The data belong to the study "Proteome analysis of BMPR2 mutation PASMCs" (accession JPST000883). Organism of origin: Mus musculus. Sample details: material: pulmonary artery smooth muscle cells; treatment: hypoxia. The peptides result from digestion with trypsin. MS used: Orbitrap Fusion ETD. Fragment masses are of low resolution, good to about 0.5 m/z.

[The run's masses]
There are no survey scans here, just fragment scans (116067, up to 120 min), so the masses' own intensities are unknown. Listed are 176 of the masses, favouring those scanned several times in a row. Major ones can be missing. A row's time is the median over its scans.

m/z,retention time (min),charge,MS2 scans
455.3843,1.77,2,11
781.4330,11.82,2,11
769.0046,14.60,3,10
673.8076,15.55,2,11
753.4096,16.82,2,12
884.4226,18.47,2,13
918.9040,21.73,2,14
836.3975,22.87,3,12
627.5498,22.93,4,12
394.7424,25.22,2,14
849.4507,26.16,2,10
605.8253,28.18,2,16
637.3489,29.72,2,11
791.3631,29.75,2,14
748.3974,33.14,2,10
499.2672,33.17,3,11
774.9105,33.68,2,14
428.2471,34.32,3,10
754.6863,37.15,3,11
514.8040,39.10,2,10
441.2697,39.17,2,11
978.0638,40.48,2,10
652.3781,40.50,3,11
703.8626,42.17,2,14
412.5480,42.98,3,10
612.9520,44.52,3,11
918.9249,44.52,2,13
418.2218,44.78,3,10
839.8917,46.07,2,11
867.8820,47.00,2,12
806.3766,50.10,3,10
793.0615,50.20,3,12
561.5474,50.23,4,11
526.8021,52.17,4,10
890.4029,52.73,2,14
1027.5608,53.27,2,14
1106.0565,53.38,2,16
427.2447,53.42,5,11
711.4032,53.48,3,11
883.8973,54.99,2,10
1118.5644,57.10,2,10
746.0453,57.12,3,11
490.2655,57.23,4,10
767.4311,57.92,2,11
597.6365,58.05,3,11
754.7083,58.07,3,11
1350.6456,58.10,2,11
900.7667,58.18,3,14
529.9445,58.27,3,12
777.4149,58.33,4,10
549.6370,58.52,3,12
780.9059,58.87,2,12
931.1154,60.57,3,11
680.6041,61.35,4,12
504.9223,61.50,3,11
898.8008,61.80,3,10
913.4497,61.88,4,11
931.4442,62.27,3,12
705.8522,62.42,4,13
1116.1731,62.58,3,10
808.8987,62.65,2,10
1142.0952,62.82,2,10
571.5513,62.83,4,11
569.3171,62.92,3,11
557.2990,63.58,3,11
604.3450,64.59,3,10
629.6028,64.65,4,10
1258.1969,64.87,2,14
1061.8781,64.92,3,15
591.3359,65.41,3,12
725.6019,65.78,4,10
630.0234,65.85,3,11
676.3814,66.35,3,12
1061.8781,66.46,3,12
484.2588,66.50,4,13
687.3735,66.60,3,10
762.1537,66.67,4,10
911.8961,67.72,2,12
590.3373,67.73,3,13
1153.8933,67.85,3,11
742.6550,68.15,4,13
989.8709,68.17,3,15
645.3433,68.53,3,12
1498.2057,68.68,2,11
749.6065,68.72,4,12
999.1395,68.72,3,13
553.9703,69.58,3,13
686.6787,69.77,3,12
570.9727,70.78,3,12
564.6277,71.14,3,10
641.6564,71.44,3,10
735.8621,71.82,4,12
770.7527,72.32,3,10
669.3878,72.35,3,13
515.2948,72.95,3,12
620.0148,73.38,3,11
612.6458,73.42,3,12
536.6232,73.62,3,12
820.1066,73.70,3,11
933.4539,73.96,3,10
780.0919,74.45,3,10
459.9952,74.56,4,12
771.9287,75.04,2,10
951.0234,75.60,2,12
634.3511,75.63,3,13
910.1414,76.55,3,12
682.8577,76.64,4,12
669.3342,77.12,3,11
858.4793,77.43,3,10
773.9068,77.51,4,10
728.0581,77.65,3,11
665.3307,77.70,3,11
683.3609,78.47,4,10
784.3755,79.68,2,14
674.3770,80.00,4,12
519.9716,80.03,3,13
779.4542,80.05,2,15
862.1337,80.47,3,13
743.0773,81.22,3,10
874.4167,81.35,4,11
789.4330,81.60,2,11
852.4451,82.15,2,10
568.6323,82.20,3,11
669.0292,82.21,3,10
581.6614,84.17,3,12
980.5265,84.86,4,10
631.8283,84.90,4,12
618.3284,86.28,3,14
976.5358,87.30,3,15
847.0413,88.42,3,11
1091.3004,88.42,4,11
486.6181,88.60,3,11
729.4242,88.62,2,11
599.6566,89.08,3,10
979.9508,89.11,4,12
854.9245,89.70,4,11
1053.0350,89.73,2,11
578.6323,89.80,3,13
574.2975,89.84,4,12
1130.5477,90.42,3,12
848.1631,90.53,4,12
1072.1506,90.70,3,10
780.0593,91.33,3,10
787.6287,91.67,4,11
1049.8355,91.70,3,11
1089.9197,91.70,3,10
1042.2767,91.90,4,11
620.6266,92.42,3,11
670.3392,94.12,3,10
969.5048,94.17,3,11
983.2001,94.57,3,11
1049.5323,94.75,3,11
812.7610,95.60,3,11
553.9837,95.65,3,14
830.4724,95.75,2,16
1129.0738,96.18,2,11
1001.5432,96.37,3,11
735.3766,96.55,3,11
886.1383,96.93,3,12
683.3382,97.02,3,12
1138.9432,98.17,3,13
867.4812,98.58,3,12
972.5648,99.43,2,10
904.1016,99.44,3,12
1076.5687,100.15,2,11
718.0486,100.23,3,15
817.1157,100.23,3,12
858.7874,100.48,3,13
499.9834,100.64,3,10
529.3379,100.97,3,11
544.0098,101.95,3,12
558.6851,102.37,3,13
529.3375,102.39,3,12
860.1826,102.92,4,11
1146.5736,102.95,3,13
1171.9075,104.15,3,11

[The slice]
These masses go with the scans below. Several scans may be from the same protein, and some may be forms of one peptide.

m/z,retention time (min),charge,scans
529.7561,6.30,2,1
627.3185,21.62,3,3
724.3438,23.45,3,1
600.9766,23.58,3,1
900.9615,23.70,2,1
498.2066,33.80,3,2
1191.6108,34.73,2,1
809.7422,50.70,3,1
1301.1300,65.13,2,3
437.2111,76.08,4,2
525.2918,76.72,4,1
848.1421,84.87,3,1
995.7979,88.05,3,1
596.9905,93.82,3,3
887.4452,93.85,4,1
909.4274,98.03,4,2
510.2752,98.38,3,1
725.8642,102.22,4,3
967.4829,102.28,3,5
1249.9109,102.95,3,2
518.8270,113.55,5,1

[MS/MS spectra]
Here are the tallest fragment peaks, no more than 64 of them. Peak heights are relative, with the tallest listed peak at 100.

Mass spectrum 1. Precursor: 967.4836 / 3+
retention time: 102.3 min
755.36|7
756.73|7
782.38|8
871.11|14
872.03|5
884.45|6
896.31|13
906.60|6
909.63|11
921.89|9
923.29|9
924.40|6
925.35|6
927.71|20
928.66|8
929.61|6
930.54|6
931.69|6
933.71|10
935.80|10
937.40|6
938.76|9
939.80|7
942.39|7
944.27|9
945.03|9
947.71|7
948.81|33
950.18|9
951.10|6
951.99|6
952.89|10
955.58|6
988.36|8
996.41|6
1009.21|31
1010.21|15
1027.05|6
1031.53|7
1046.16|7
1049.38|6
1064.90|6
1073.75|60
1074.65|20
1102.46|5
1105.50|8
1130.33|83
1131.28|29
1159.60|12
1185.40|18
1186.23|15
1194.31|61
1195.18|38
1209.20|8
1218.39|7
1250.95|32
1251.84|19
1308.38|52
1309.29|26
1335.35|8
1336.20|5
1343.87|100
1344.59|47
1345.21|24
Peak identities:
- 782.38: y(6)
- 1105.50: y(8) +HW
- 871.11: y(13)²⁺
- 927.71: y(14)²⁺ +L
- 1009.21: y(15)²⁺ +Y
- 1073.75: y(16)²⁺ +E
- 1130.33: y(17)²⁺ +L
- 1194.31: y(18)²⁺ +Q
- 1250.95: y(19)²⁺ +L
- 1308.38: y(20)²⁺ +D
- 1343.87: y(21)²⁺ +A
- 896.31: y(21)³⁺
- 755.36: b(7)
- 884.45: b(8) +E
Best hit: TLADLQLEYLDLYLMHWPYAFER - 0.99

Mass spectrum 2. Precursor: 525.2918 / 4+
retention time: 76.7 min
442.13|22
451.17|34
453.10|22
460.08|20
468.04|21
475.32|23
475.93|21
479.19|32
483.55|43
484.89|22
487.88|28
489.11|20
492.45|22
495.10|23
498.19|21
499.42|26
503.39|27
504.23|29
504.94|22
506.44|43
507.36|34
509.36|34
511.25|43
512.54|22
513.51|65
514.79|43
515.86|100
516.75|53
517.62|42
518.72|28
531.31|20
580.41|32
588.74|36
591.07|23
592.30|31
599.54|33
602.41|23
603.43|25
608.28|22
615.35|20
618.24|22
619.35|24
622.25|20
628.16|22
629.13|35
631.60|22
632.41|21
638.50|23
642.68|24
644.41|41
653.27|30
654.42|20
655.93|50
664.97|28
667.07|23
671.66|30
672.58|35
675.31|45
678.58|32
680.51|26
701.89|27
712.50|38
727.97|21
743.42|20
Peak identities:
- 531.31: y(5)
- 644.41: y(6) +L
- 743.42: y(7) +V
- 599.54: y(11)²⁺
- 655.93: y(12)²⁺ +L
- 712.50: y(13)²⁺ +L
- 479.19: b(4)
- 675.31: b(6) +PV
- 515.86: b(9)²⁺ +LLE
- 580.41: b(10)²⁺ +E
- 629.13: b(11)²⁺ +P
- 678.58: b(12)²⁺ +V
- 727.97: b(13)²⁺ +V
Best hit: HPDEPVLLEEPVVLALAEK - 0.99

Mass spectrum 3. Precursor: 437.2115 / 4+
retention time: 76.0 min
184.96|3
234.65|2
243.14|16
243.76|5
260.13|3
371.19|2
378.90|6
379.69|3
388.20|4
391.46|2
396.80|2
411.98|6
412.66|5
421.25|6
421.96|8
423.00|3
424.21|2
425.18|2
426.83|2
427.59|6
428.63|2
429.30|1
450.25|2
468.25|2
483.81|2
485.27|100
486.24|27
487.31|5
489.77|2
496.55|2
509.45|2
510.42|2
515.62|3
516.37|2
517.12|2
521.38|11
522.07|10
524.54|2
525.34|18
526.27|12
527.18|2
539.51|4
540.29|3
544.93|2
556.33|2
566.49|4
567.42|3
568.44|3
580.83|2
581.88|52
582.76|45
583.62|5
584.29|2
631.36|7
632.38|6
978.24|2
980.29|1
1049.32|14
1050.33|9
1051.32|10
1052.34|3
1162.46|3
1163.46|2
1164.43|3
Peak identities:
- 450.25: y(3) +QM[Oxidation]R
- 521.38: y(4) +A
- 1164.43: y(10)
- 631.36: y(11)²⁺ +P
- 243.14: b(2) +LE
- 485.27: b(4) +EI
- 1049.32: y(9)-H2O
- 525.34: y(9)-H2O²⁺
- 486.24: b(4) isotope
- 1050.33: y(9)-H2O isotope
Best hit: LEEIPPASQEMAQM[Oxidation]R - 0.85 or LEEIPPASQEM[Oxidation]AQMR - 0.05
The fragments leave the site open.

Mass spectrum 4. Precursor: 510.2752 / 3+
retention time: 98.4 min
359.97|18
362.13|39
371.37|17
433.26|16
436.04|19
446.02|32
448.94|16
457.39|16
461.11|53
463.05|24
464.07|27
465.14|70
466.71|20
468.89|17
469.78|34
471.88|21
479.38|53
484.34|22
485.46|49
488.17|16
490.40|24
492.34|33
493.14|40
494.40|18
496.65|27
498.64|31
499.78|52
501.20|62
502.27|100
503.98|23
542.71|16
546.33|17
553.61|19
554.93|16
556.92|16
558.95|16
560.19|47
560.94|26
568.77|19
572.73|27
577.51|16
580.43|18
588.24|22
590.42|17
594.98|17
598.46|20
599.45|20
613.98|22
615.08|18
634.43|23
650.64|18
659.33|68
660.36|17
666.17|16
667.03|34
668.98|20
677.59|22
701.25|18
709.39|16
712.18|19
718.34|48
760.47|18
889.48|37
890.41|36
Peak identities:
- 446.02: y(5)
- 433.26: b(4)
- 546.33: b(5) +L
- 634.43: b(12)²⁺
Best hit: SSEELPVDIILASVG - 0.90

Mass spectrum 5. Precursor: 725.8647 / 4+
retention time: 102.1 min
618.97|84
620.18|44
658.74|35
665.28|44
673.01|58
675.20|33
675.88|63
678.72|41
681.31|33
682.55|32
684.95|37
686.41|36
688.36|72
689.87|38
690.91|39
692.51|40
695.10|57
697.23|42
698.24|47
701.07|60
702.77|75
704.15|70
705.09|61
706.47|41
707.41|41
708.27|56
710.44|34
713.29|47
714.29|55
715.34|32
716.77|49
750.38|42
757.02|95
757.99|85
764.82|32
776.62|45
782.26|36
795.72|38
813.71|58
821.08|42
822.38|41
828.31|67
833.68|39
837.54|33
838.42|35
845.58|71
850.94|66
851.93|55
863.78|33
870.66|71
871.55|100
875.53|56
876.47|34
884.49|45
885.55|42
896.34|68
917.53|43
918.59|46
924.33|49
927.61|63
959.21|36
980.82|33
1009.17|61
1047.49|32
Same neutral mass as scan 1, in a different charge state and at about the same time. Shared peaks include that scan's b(8), y(6), y(14)²⁺ and y(15)²⁺.
Peak identities:
- 782.26: y(6)
- 757.02: y(11)²⁺
- 927.61: y(14)²⁺ +LDL
- 1009.17: y(15)²⁺ +Y
- 884.49: b(8)
- 1047.49: b(9) +Y
- 695.10: b(12)²⁺ +LDL
- 776.62: b(13)²⁺ +Y
Best hit: TLADLQLEYLDLYLMHWPYAFER - 0.99

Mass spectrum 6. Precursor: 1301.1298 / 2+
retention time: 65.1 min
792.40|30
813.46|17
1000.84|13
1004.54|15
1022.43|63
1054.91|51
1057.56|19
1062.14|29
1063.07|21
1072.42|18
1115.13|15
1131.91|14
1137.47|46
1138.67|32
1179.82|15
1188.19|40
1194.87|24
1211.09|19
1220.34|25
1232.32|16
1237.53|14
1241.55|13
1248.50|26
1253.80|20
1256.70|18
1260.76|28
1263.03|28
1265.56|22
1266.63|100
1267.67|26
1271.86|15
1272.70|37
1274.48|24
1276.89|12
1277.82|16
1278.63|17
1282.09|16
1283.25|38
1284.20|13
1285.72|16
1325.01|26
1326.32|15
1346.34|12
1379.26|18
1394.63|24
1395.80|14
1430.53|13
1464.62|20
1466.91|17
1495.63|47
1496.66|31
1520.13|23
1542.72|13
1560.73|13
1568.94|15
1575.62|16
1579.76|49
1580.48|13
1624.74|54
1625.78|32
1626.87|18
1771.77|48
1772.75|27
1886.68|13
Peak identities:
- 792.40: y(7)
- 1022.43: y(9) +MV
- 1137.47: y(10) +D
- 1266.63: y(11) +E
- 1394.63: y(12) +K
- 1495.63: y(13) +T
- 1624.74: y(14) +E
- 1771.77: y(15) +F
- 1886.68: y(16) +D
- 1057.56: y(18)²⁺ +LN
- 1188.19: y(20)²⁺ +FN
- 1464.62: b(12)
- 1579.76: b(13) +D
- 1248.50: y(11)-H2O
- 813.46: b(7)-NH3
- 1267.67: y(11) isotope
- 1395.80: y(12) isotope
- 1496.66: y(13) isotope
- 1625.78: y(14) isotope
- 1772.75: y(15) isotope
Best hit: IIFNLNDFETKEDMVQATSETR - 0.99

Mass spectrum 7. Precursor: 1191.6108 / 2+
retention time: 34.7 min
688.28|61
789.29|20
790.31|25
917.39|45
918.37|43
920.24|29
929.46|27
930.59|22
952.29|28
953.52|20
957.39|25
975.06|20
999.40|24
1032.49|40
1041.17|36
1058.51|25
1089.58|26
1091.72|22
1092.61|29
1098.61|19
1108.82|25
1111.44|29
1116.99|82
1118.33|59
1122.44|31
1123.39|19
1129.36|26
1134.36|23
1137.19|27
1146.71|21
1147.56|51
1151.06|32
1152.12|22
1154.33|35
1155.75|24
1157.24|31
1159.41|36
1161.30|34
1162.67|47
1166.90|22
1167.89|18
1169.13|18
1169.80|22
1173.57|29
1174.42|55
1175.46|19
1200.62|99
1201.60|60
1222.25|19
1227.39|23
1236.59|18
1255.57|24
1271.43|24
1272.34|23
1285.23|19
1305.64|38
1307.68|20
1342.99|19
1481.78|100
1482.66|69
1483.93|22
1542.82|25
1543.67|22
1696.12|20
Peak identities:
- 688.28: y(6)
- 789.29: y(7) +T
- 917.39: y(8) +K
- 1032.49: y(9) +D
- 1200.62: y(11) +PA
- 1271.43: y(12) +A
- 1481.78: y(14) +PL
- 1091.72: y(21)²⁺
- 1111.44: b(11)
- 1201.60: y(11) isotope
- 1272.34: y(12) isotope
- 1482.66: y(14) isotope
Best hit: ISSSGIVEQPLAPADKTPGTEER - 0.90

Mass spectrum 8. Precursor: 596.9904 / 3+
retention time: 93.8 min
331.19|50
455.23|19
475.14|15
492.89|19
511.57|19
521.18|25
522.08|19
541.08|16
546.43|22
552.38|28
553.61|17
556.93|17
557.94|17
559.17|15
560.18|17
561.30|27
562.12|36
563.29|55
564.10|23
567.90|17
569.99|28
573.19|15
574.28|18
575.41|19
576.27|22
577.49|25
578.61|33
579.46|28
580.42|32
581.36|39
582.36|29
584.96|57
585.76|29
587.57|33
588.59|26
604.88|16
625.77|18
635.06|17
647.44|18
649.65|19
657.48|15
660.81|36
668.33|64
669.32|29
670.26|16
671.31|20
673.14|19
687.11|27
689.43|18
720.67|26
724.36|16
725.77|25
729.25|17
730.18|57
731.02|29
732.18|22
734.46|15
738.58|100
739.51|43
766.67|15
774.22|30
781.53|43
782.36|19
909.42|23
Peak identities:
- 331.19: y(3) +SPK
- 521.18: y(5) +CS
- 668.33: y(6) +F
- 781.53: y(7) +L
- 909.42: y(8) +Q
- 455.23: y(8)²⁺
- 604.88: y(11)²⁺ +SVL
- 738.58: y(14)²⁺ +PAV
- 774.22: y(15)²⁺ +A
- 581.36: b(6)
- 635.06: b(12)²⁺
- 730.18: b(14)²⁺ +CS
- 561.30: y(10)²⁺ or b(11)²⁺
- 669.32: y(6) isotope
- 782.36: y(7) isotope
Best hit: ELAPAVSVLQLFCSSPK - 0.99

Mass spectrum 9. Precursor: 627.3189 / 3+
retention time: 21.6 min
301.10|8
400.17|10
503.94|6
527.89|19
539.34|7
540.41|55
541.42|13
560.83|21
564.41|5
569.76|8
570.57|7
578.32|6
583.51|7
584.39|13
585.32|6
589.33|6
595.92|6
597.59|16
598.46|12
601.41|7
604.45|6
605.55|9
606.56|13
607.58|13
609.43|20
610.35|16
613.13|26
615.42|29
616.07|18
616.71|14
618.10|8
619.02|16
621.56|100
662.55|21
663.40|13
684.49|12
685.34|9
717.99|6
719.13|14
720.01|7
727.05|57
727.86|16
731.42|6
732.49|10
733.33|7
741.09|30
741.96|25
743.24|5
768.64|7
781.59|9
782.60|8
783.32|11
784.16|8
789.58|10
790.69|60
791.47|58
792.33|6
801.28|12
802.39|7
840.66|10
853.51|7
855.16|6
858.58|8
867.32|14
Peak identities:
- 400.17: y(3) +RPK
- 584.39: y(5) +SP
- 801.28: y(7) +GC[Carbamidomethyl]
- 727.05: y(15)²⁺
- 613.13: b(7)
- 540.41: b(13)²⁺
- 741.09: b(17)²⁺
- 621.56: p-H2O³⁺
- 585.32: y(5) isotope
- 802.39: y(7) isotope
Best hit: QAGIGGEPVAAGAGC[Carbamidomethyl]SPRPK - 0.60

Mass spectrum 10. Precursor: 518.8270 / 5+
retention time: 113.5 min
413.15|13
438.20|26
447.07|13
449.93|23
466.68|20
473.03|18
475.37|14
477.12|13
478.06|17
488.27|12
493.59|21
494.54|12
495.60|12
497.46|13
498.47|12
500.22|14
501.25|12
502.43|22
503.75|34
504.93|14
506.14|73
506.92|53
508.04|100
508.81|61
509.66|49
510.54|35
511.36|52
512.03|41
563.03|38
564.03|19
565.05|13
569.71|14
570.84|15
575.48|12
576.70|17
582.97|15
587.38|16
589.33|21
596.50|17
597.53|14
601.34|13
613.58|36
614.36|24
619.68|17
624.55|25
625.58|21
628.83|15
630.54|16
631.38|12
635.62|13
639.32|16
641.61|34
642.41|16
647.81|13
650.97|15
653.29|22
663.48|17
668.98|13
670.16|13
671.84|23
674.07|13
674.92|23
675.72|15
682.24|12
Peak identities: no ion series assigned
Best hit: not identified

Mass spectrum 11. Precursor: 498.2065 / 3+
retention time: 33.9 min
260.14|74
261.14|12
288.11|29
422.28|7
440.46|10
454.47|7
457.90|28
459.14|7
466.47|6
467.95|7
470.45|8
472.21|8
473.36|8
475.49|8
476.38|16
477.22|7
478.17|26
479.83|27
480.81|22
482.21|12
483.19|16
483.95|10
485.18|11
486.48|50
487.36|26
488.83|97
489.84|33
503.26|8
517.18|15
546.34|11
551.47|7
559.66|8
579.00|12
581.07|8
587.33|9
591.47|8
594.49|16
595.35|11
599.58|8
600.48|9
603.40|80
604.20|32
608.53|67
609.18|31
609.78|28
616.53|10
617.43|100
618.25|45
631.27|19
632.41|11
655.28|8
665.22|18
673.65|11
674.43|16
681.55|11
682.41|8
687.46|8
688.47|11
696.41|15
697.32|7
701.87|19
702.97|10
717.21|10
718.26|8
Peak identities: no ion series assigned
Best hit: unidentified

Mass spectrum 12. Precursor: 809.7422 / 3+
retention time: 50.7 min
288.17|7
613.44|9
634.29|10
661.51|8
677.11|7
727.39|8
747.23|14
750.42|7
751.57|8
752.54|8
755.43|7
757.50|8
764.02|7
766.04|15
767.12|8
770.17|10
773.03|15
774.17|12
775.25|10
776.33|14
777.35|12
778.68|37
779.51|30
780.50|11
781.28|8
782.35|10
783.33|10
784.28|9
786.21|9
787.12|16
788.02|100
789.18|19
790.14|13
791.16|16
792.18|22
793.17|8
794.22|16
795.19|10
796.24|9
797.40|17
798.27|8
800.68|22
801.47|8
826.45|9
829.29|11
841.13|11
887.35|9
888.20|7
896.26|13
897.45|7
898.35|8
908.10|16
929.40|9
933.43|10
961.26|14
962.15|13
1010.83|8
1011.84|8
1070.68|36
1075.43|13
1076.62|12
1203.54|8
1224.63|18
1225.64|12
Peak identities:
- 288.17: y(2) +LR
- 613.44: y(5) +PLD
- 727.39: y(6) +N
- 826.45: y(7) +V
- 1224.63: y(11)
- 677.11: y(12)²⁺ +K
- 797.40: y(14)²⁺ +IQ
- 841.13: y(15)²⁺ +S
- 634.29: b(5)
- 747.23: b(6) +I
- 1075.43: b(9) +SIQ
- 1203.54: b(10) +K
- 908.10: b(16)²⁺
- 1070.68: b(19)²⁺ +PLD
- 929.40: b(8)-H2O
- 1225.64: y(11) isotope
Best hit: C[Pyro-carbamidomethyl]SEHHISIQKPSDVVNPLDLR - 0.70

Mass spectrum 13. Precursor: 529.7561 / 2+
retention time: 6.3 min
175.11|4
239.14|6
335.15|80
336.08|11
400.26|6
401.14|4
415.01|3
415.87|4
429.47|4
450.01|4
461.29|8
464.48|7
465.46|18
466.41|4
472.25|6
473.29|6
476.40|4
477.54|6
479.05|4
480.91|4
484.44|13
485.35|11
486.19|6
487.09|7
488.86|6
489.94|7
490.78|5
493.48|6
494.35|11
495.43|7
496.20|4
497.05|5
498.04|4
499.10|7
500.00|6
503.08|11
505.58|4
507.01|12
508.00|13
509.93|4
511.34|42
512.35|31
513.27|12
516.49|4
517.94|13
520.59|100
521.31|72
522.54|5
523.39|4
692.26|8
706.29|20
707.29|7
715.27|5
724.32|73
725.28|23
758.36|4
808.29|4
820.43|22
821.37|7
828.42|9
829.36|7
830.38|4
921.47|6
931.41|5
Peak identities:
- 175.11: y(1) +R
- 335.15: y(2) +C[Carbamidomethyl]
- 450.01: y(3) +D
- 692.26: y(5) +EL
- 820.43: y(6) +K
- 921.47: y(7) +T
- 461.29: y(7)²⁺
- 239.14: b(2) +HT
- 724.32: b(6)
- 706.29: b(6)-H2O
- 520.59: p-H2O²⁺
- 725.28: b(6) isotope
- 821.37: y(6) isotope
Best hit: HTKELDC[Carbamidomethyl]R - 0.99

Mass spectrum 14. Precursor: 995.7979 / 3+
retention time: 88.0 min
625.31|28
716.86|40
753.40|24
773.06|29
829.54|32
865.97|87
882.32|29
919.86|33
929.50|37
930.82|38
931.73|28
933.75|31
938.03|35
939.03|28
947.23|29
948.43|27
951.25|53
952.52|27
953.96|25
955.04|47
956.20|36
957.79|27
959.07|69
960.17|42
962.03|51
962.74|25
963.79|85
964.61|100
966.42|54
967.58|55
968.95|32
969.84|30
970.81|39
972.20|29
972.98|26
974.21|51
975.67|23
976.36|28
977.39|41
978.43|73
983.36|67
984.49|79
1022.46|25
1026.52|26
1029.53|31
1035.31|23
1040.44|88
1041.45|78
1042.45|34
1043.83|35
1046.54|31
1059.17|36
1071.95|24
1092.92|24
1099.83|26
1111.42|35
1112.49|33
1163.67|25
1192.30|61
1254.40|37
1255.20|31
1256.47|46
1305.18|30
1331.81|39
Peak identities:
- 625.31: y(5)
- 753.40: y(6) +Q
- 882.32: y(7) +E
- 983.36: y(8) +T
- 1040.44: y(9) +G
- 1111.42: y(10) +A
- 773.06: b(13)²⁺
- 829.54: b(14)²⁺ +L
- 1254.40: b(22)²⁺
- 1022.46: y(9)-H2O
Best hit: QVEVDAQQC[Carbamidomethyl]MLEILDTAGTEQFTAMR as its M+1 isotope - 0.65 or QVEVDAQQ[Deamidated]C[Carbamidomethyl]MLEILDTAGTEQFTAMR - 0.10 or QVEVDAQ[Deamidated]QC[Carbamidomethyl]MLEILDTAGTEQFTAMR - 0.10

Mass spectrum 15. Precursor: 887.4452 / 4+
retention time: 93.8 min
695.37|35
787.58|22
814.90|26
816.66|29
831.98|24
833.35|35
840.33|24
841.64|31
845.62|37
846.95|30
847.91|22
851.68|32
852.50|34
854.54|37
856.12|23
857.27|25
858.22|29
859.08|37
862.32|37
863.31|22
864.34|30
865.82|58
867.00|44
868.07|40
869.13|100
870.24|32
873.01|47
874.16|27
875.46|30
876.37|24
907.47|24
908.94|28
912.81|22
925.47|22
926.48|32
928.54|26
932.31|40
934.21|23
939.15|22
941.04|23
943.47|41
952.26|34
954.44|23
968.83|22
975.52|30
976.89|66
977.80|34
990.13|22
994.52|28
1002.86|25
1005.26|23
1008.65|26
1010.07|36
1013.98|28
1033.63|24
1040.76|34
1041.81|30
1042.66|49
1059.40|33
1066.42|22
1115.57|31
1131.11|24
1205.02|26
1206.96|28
Peak identities: no ion series assigned
Best hit: unidentified

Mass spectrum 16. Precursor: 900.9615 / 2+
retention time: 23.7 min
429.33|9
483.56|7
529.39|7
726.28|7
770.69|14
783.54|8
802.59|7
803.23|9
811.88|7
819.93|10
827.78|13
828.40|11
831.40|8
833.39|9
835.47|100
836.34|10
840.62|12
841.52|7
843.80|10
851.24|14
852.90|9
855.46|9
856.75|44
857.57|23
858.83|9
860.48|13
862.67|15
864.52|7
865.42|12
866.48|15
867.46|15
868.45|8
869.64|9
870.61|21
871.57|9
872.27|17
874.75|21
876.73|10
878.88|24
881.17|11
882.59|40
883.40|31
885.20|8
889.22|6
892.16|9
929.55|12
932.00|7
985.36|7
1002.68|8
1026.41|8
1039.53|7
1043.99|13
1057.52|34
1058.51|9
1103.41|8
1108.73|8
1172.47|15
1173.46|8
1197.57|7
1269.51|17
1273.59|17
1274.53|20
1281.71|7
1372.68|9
Peak identities:
- 1057.52: y(10)
- 529.39: y(10)²⁺
- 1172.47: y(11) +D
- 1273.59: y(12) +T
- 1372.68: y(13) +V
- 429.33: b(4)
- 1269.51: b(12)
- 1039.53: y(10)-H2O
- 726.28: b(7)-H2O
- 892.16: p-H2O²⁺
- 1058.51: y(10) isotope
- 1173.46: y(11) isotope
Best hit: VMVVVTDGESHDGSKLK - 0.90

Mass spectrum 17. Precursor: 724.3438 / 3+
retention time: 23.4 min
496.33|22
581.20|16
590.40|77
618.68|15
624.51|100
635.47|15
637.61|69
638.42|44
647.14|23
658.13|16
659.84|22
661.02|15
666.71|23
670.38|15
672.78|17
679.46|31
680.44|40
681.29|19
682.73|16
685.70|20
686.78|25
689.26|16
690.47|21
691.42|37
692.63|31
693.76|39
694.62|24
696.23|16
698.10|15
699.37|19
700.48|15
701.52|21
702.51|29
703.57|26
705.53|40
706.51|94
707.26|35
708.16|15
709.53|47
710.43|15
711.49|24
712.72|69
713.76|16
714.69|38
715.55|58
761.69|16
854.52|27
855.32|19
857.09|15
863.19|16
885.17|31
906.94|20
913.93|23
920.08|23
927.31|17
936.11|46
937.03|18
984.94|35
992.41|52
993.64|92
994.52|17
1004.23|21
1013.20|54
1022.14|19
Peak identities:
- 691.42: y(5)
- 854.52: y(6) +Y
- 590.40: y(9)²⁺ +STH
- 857.09: y(13)²⁺
- 936.11: y(15)²⁺ +GT
- 624.51: y(15)³⁺
- 993.64: y(16)²⁺ +D
- 992.41: b(9)
- 920.08: b(16)²⁺
- 1013.20: b(17)²⁺ +W
Best hit: NADGTVRYDSTHYKETWK - 0.99

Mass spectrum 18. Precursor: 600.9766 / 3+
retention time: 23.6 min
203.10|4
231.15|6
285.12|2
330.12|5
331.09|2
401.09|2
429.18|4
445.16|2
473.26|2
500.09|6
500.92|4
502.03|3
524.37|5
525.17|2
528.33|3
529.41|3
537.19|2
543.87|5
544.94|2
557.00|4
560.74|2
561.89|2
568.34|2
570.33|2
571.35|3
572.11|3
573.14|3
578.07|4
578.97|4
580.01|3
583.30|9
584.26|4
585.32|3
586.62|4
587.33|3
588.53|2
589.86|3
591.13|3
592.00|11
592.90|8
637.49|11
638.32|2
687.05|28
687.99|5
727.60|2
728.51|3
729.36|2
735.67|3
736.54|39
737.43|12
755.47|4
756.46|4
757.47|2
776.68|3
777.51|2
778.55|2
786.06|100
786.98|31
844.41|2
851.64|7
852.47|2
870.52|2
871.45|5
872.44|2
Peak identities:
- 871.45: y(8)
- 637.49: y(12)²⁺
- 687.05: y(13)²⁺ +V
- 736.54: y(14)²⁺ +V
- 786.06: y(15)²⁺ +V
- 231.15: b(2) +VM
- 330.12: b(3) +V
- 429.18: b(4) +V
- 528.33: b(5) +V
- 203.10: a(2)
- 872.44: y(8) isotope
Best hit: VMVVVTDGESHDGSKLK - 0.99

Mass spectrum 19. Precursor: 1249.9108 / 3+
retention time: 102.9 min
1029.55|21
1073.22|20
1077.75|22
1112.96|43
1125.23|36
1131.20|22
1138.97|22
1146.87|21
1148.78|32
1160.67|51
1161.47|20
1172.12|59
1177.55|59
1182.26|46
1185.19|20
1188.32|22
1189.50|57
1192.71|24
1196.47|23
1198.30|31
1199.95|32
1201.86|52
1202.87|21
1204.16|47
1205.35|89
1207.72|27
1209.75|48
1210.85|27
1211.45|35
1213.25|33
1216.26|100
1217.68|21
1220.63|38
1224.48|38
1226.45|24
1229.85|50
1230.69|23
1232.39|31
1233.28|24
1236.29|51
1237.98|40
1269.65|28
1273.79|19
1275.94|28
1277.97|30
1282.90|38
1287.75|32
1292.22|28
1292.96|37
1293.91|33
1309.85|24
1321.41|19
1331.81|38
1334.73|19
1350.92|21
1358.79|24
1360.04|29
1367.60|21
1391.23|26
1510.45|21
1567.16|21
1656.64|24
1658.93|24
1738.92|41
Peak identities:
- 1029.55: y(8)
- 1160.67: y(9) +M
- 1224.48: y(20)²⁺
- 1658.93: b(15)
- 1360.04: b(24)²⁺
- 1510.45: b(26)²⁺ +DW
- 1567.16: b(27)²⁺ +L
- 1161.47: y(9) isotope
Best hit: GTPPDMPVFTEQMQVQEEQIDSVMDWLTNQPR as its M+1 isotope - 0.40 or GTPPDMPVFTEQMQVQEEQ[Deamidated]IDSVMDWLTNQPR - 0.10 or GTPPDMPVFTEQMQVQ[Deamidated]EEQIDSVMDWLTNQPR - 0.05

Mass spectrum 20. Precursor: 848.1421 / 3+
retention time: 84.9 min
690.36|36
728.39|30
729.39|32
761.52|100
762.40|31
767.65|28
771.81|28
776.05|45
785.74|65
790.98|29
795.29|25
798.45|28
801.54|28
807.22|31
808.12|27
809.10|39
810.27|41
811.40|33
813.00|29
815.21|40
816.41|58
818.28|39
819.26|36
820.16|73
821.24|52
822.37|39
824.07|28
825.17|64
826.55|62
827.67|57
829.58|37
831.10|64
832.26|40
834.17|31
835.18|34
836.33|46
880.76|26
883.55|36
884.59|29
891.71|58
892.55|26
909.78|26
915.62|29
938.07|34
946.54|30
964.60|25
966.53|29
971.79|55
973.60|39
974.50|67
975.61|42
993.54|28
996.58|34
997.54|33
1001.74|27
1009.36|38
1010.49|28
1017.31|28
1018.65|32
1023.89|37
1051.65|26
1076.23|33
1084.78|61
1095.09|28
Peak identities:
- 690.36: y(6)
- 761.52: y(7) +A
- 974.50: y(9) +NV
- 883.55: b(8)
- 996.58: b(9) +L
- 728.39: b(13)²⁺
- 891.71: b(16)²⁺ +LNV
- 1084.78: b(20)²⁺
- 762.40: y(7) isotope
- 975.61: y(9) isotope
Best hit: KIISLSQLLQEDSLNVADLSSLR - 0.85

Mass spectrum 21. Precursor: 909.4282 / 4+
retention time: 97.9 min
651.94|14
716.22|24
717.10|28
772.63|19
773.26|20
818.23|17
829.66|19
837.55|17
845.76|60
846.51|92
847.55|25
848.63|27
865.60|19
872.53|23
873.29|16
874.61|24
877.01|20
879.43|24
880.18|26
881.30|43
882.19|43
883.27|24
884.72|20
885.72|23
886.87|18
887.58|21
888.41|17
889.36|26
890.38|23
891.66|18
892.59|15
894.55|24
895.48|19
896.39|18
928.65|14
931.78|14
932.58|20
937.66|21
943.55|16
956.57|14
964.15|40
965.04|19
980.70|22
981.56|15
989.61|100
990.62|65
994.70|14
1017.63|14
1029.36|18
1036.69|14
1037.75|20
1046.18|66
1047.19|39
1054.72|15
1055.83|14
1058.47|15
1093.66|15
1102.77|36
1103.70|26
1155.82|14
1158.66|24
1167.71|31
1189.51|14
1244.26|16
Peak identities:
- 956.57: y(7)
- 881.30: y(15)²⁺
- 989.61: y(17)²⁺ +DT
- 1046.18: y(18)²⁺ +L
- 1102.77: y(19)²⁺ +I
- 1058.47: b(9)
- 1189.51: b(10) +M
- 937.66: b(16)²⁺
- 964.15: b(17)-H2O²⁺
Best hit: QVEVDAQQC[Carbamidomethyl]MLEILDTAGTEQFTAMRDLYMK - 0.90

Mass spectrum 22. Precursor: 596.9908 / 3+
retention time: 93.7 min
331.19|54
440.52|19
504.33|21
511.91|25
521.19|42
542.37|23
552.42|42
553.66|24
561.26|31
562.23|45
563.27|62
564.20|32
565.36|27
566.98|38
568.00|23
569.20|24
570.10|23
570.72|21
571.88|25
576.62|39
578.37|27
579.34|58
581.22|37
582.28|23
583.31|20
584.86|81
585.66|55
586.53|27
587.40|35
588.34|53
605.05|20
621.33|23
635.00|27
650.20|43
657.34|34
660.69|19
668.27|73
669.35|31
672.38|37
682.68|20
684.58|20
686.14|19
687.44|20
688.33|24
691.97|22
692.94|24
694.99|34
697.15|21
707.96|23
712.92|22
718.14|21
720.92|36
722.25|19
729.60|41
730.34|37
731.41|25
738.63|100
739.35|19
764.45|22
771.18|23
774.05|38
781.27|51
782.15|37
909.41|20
Same precursor as scan 8 and at about the same time. Shared peaks include that scan's b(14)²⁺, y(3), y(5), y(7), y(8), y(11)²⁺, y(14)²⁺ and y(15)²⁺.
Peak identities:
- 331.19: y(3) +SPK
- 521.19: y(5) +CS
- 781.27: y(7) +LF
- 909.41: y(8) +Q
- 511.91: y(9)²⁺ +L
- 605.05: y(11)²⁺ +SV
- 738.63: y(14)²⁺ +PAV
- 774.05: y(15)²⁺ +A
- 581.22: b(6)
- 635.00: b(12)²⁺
- 730.34: b(14)²⁺ +CS
- 563.27: b(6)-H2O
- 561.26: y(10)²⁺ or b(11)²⁺
- 668.27: y(6) or b(7)
Best hit: ELAPAVSVLQLFCSSPK - 0.99

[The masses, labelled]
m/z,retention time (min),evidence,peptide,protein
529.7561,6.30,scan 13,HTKELDC[Carbamidomethyl]R,Itga2
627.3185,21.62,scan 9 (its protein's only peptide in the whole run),QAGIGGEPVAAGAGC[Carbamidomethyl]SPRPK (uncertain),"Msl1, if the peptide is right (rests on one peptide)"
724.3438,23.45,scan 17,NADGTVRYDSTHYKETWK,Akr1a1
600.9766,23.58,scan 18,VMVVVTDGESHDGSKLK,Itga2
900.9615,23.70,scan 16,VMVVVTDGESHDGSKLK,Itga2
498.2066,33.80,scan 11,unknown,-
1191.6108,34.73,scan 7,ISSSGIVEQPLAPADKTPGTEER,Tmtc3
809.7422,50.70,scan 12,C[Pyro-carbamidomethyl]SEHHISIQKPSDVVNPLDLR (uncertain),"Itga2, if the peptide is right"
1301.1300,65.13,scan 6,IIFNLNDFETKEDMVQATSETR,Itga2
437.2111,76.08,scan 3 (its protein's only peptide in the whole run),LEEIPPASQEMAQM[Oxidation]R (site uncertain),Ep400 (rests on one peptide)
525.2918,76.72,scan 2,HPDEPVLLEEPVVLALAEK,Akr1a1
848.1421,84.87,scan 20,KIISLSQLLQEDSLNVADLSSLR,Psme2
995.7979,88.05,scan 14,QVEVDAQQC[Carbamidomethyl]MLEILDTAGTEQFTAMR as its M+1 isotope (modification uncertain),Rap1b
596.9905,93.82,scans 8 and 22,ELAPAVSVLQLFCSSPK,Copg1 (or a close relative)
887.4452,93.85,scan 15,unknown,-
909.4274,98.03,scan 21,QVEVDAQQC[Carbamidomethyl]MLEILDTAGTEQFTAMRDLYMK,Rap1b
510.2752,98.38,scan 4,SSEELPVDIILASVG,Copg1
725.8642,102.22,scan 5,TLADLQLEYLDLYLMHWPYAFER,Akr1a1
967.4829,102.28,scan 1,TLADLQLEYLDLYLMHWPYAFER,Akr1a1
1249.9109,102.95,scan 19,GTPPDMPVFTEQMQVQEEQIDSVMDWLTNQPR as its M+1 isotope (only a guess),"Ncln, if the peptide is right"
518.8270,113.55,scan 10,unknown,-

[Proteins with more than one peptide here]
- Scans 1, 2, 5 and 17: 3 peptides of Aldo-keto reductase family 1 member A1 (Akr1a1, Q9JII6). These scans cover residues 98-120, 128-145 and 222-240 of its 325 residues.
- Scans 4, 8 and 22: 2 peptides of Coatomer subunit gamma-1 (Copg1, Q9QZE5). These scans cover residues 284-300 and 860-874 of its 874 residues. 1 of the peptides could also come from a close relative.
- Scans 6, 13, 16 and 18: 3 peptides of Integrin alpha-2 (Itga2, Q62469). These scans cover residues 219-240, 274-290 and 1041-1048 of its 1178 residues. Scan 12 may belong here too.
- Scans 14 and 21: 2 peptides of Ras-related protein Rap-1b (Rap1b, Q99JI6). These scans cover residues 43-73 of its 184 residues.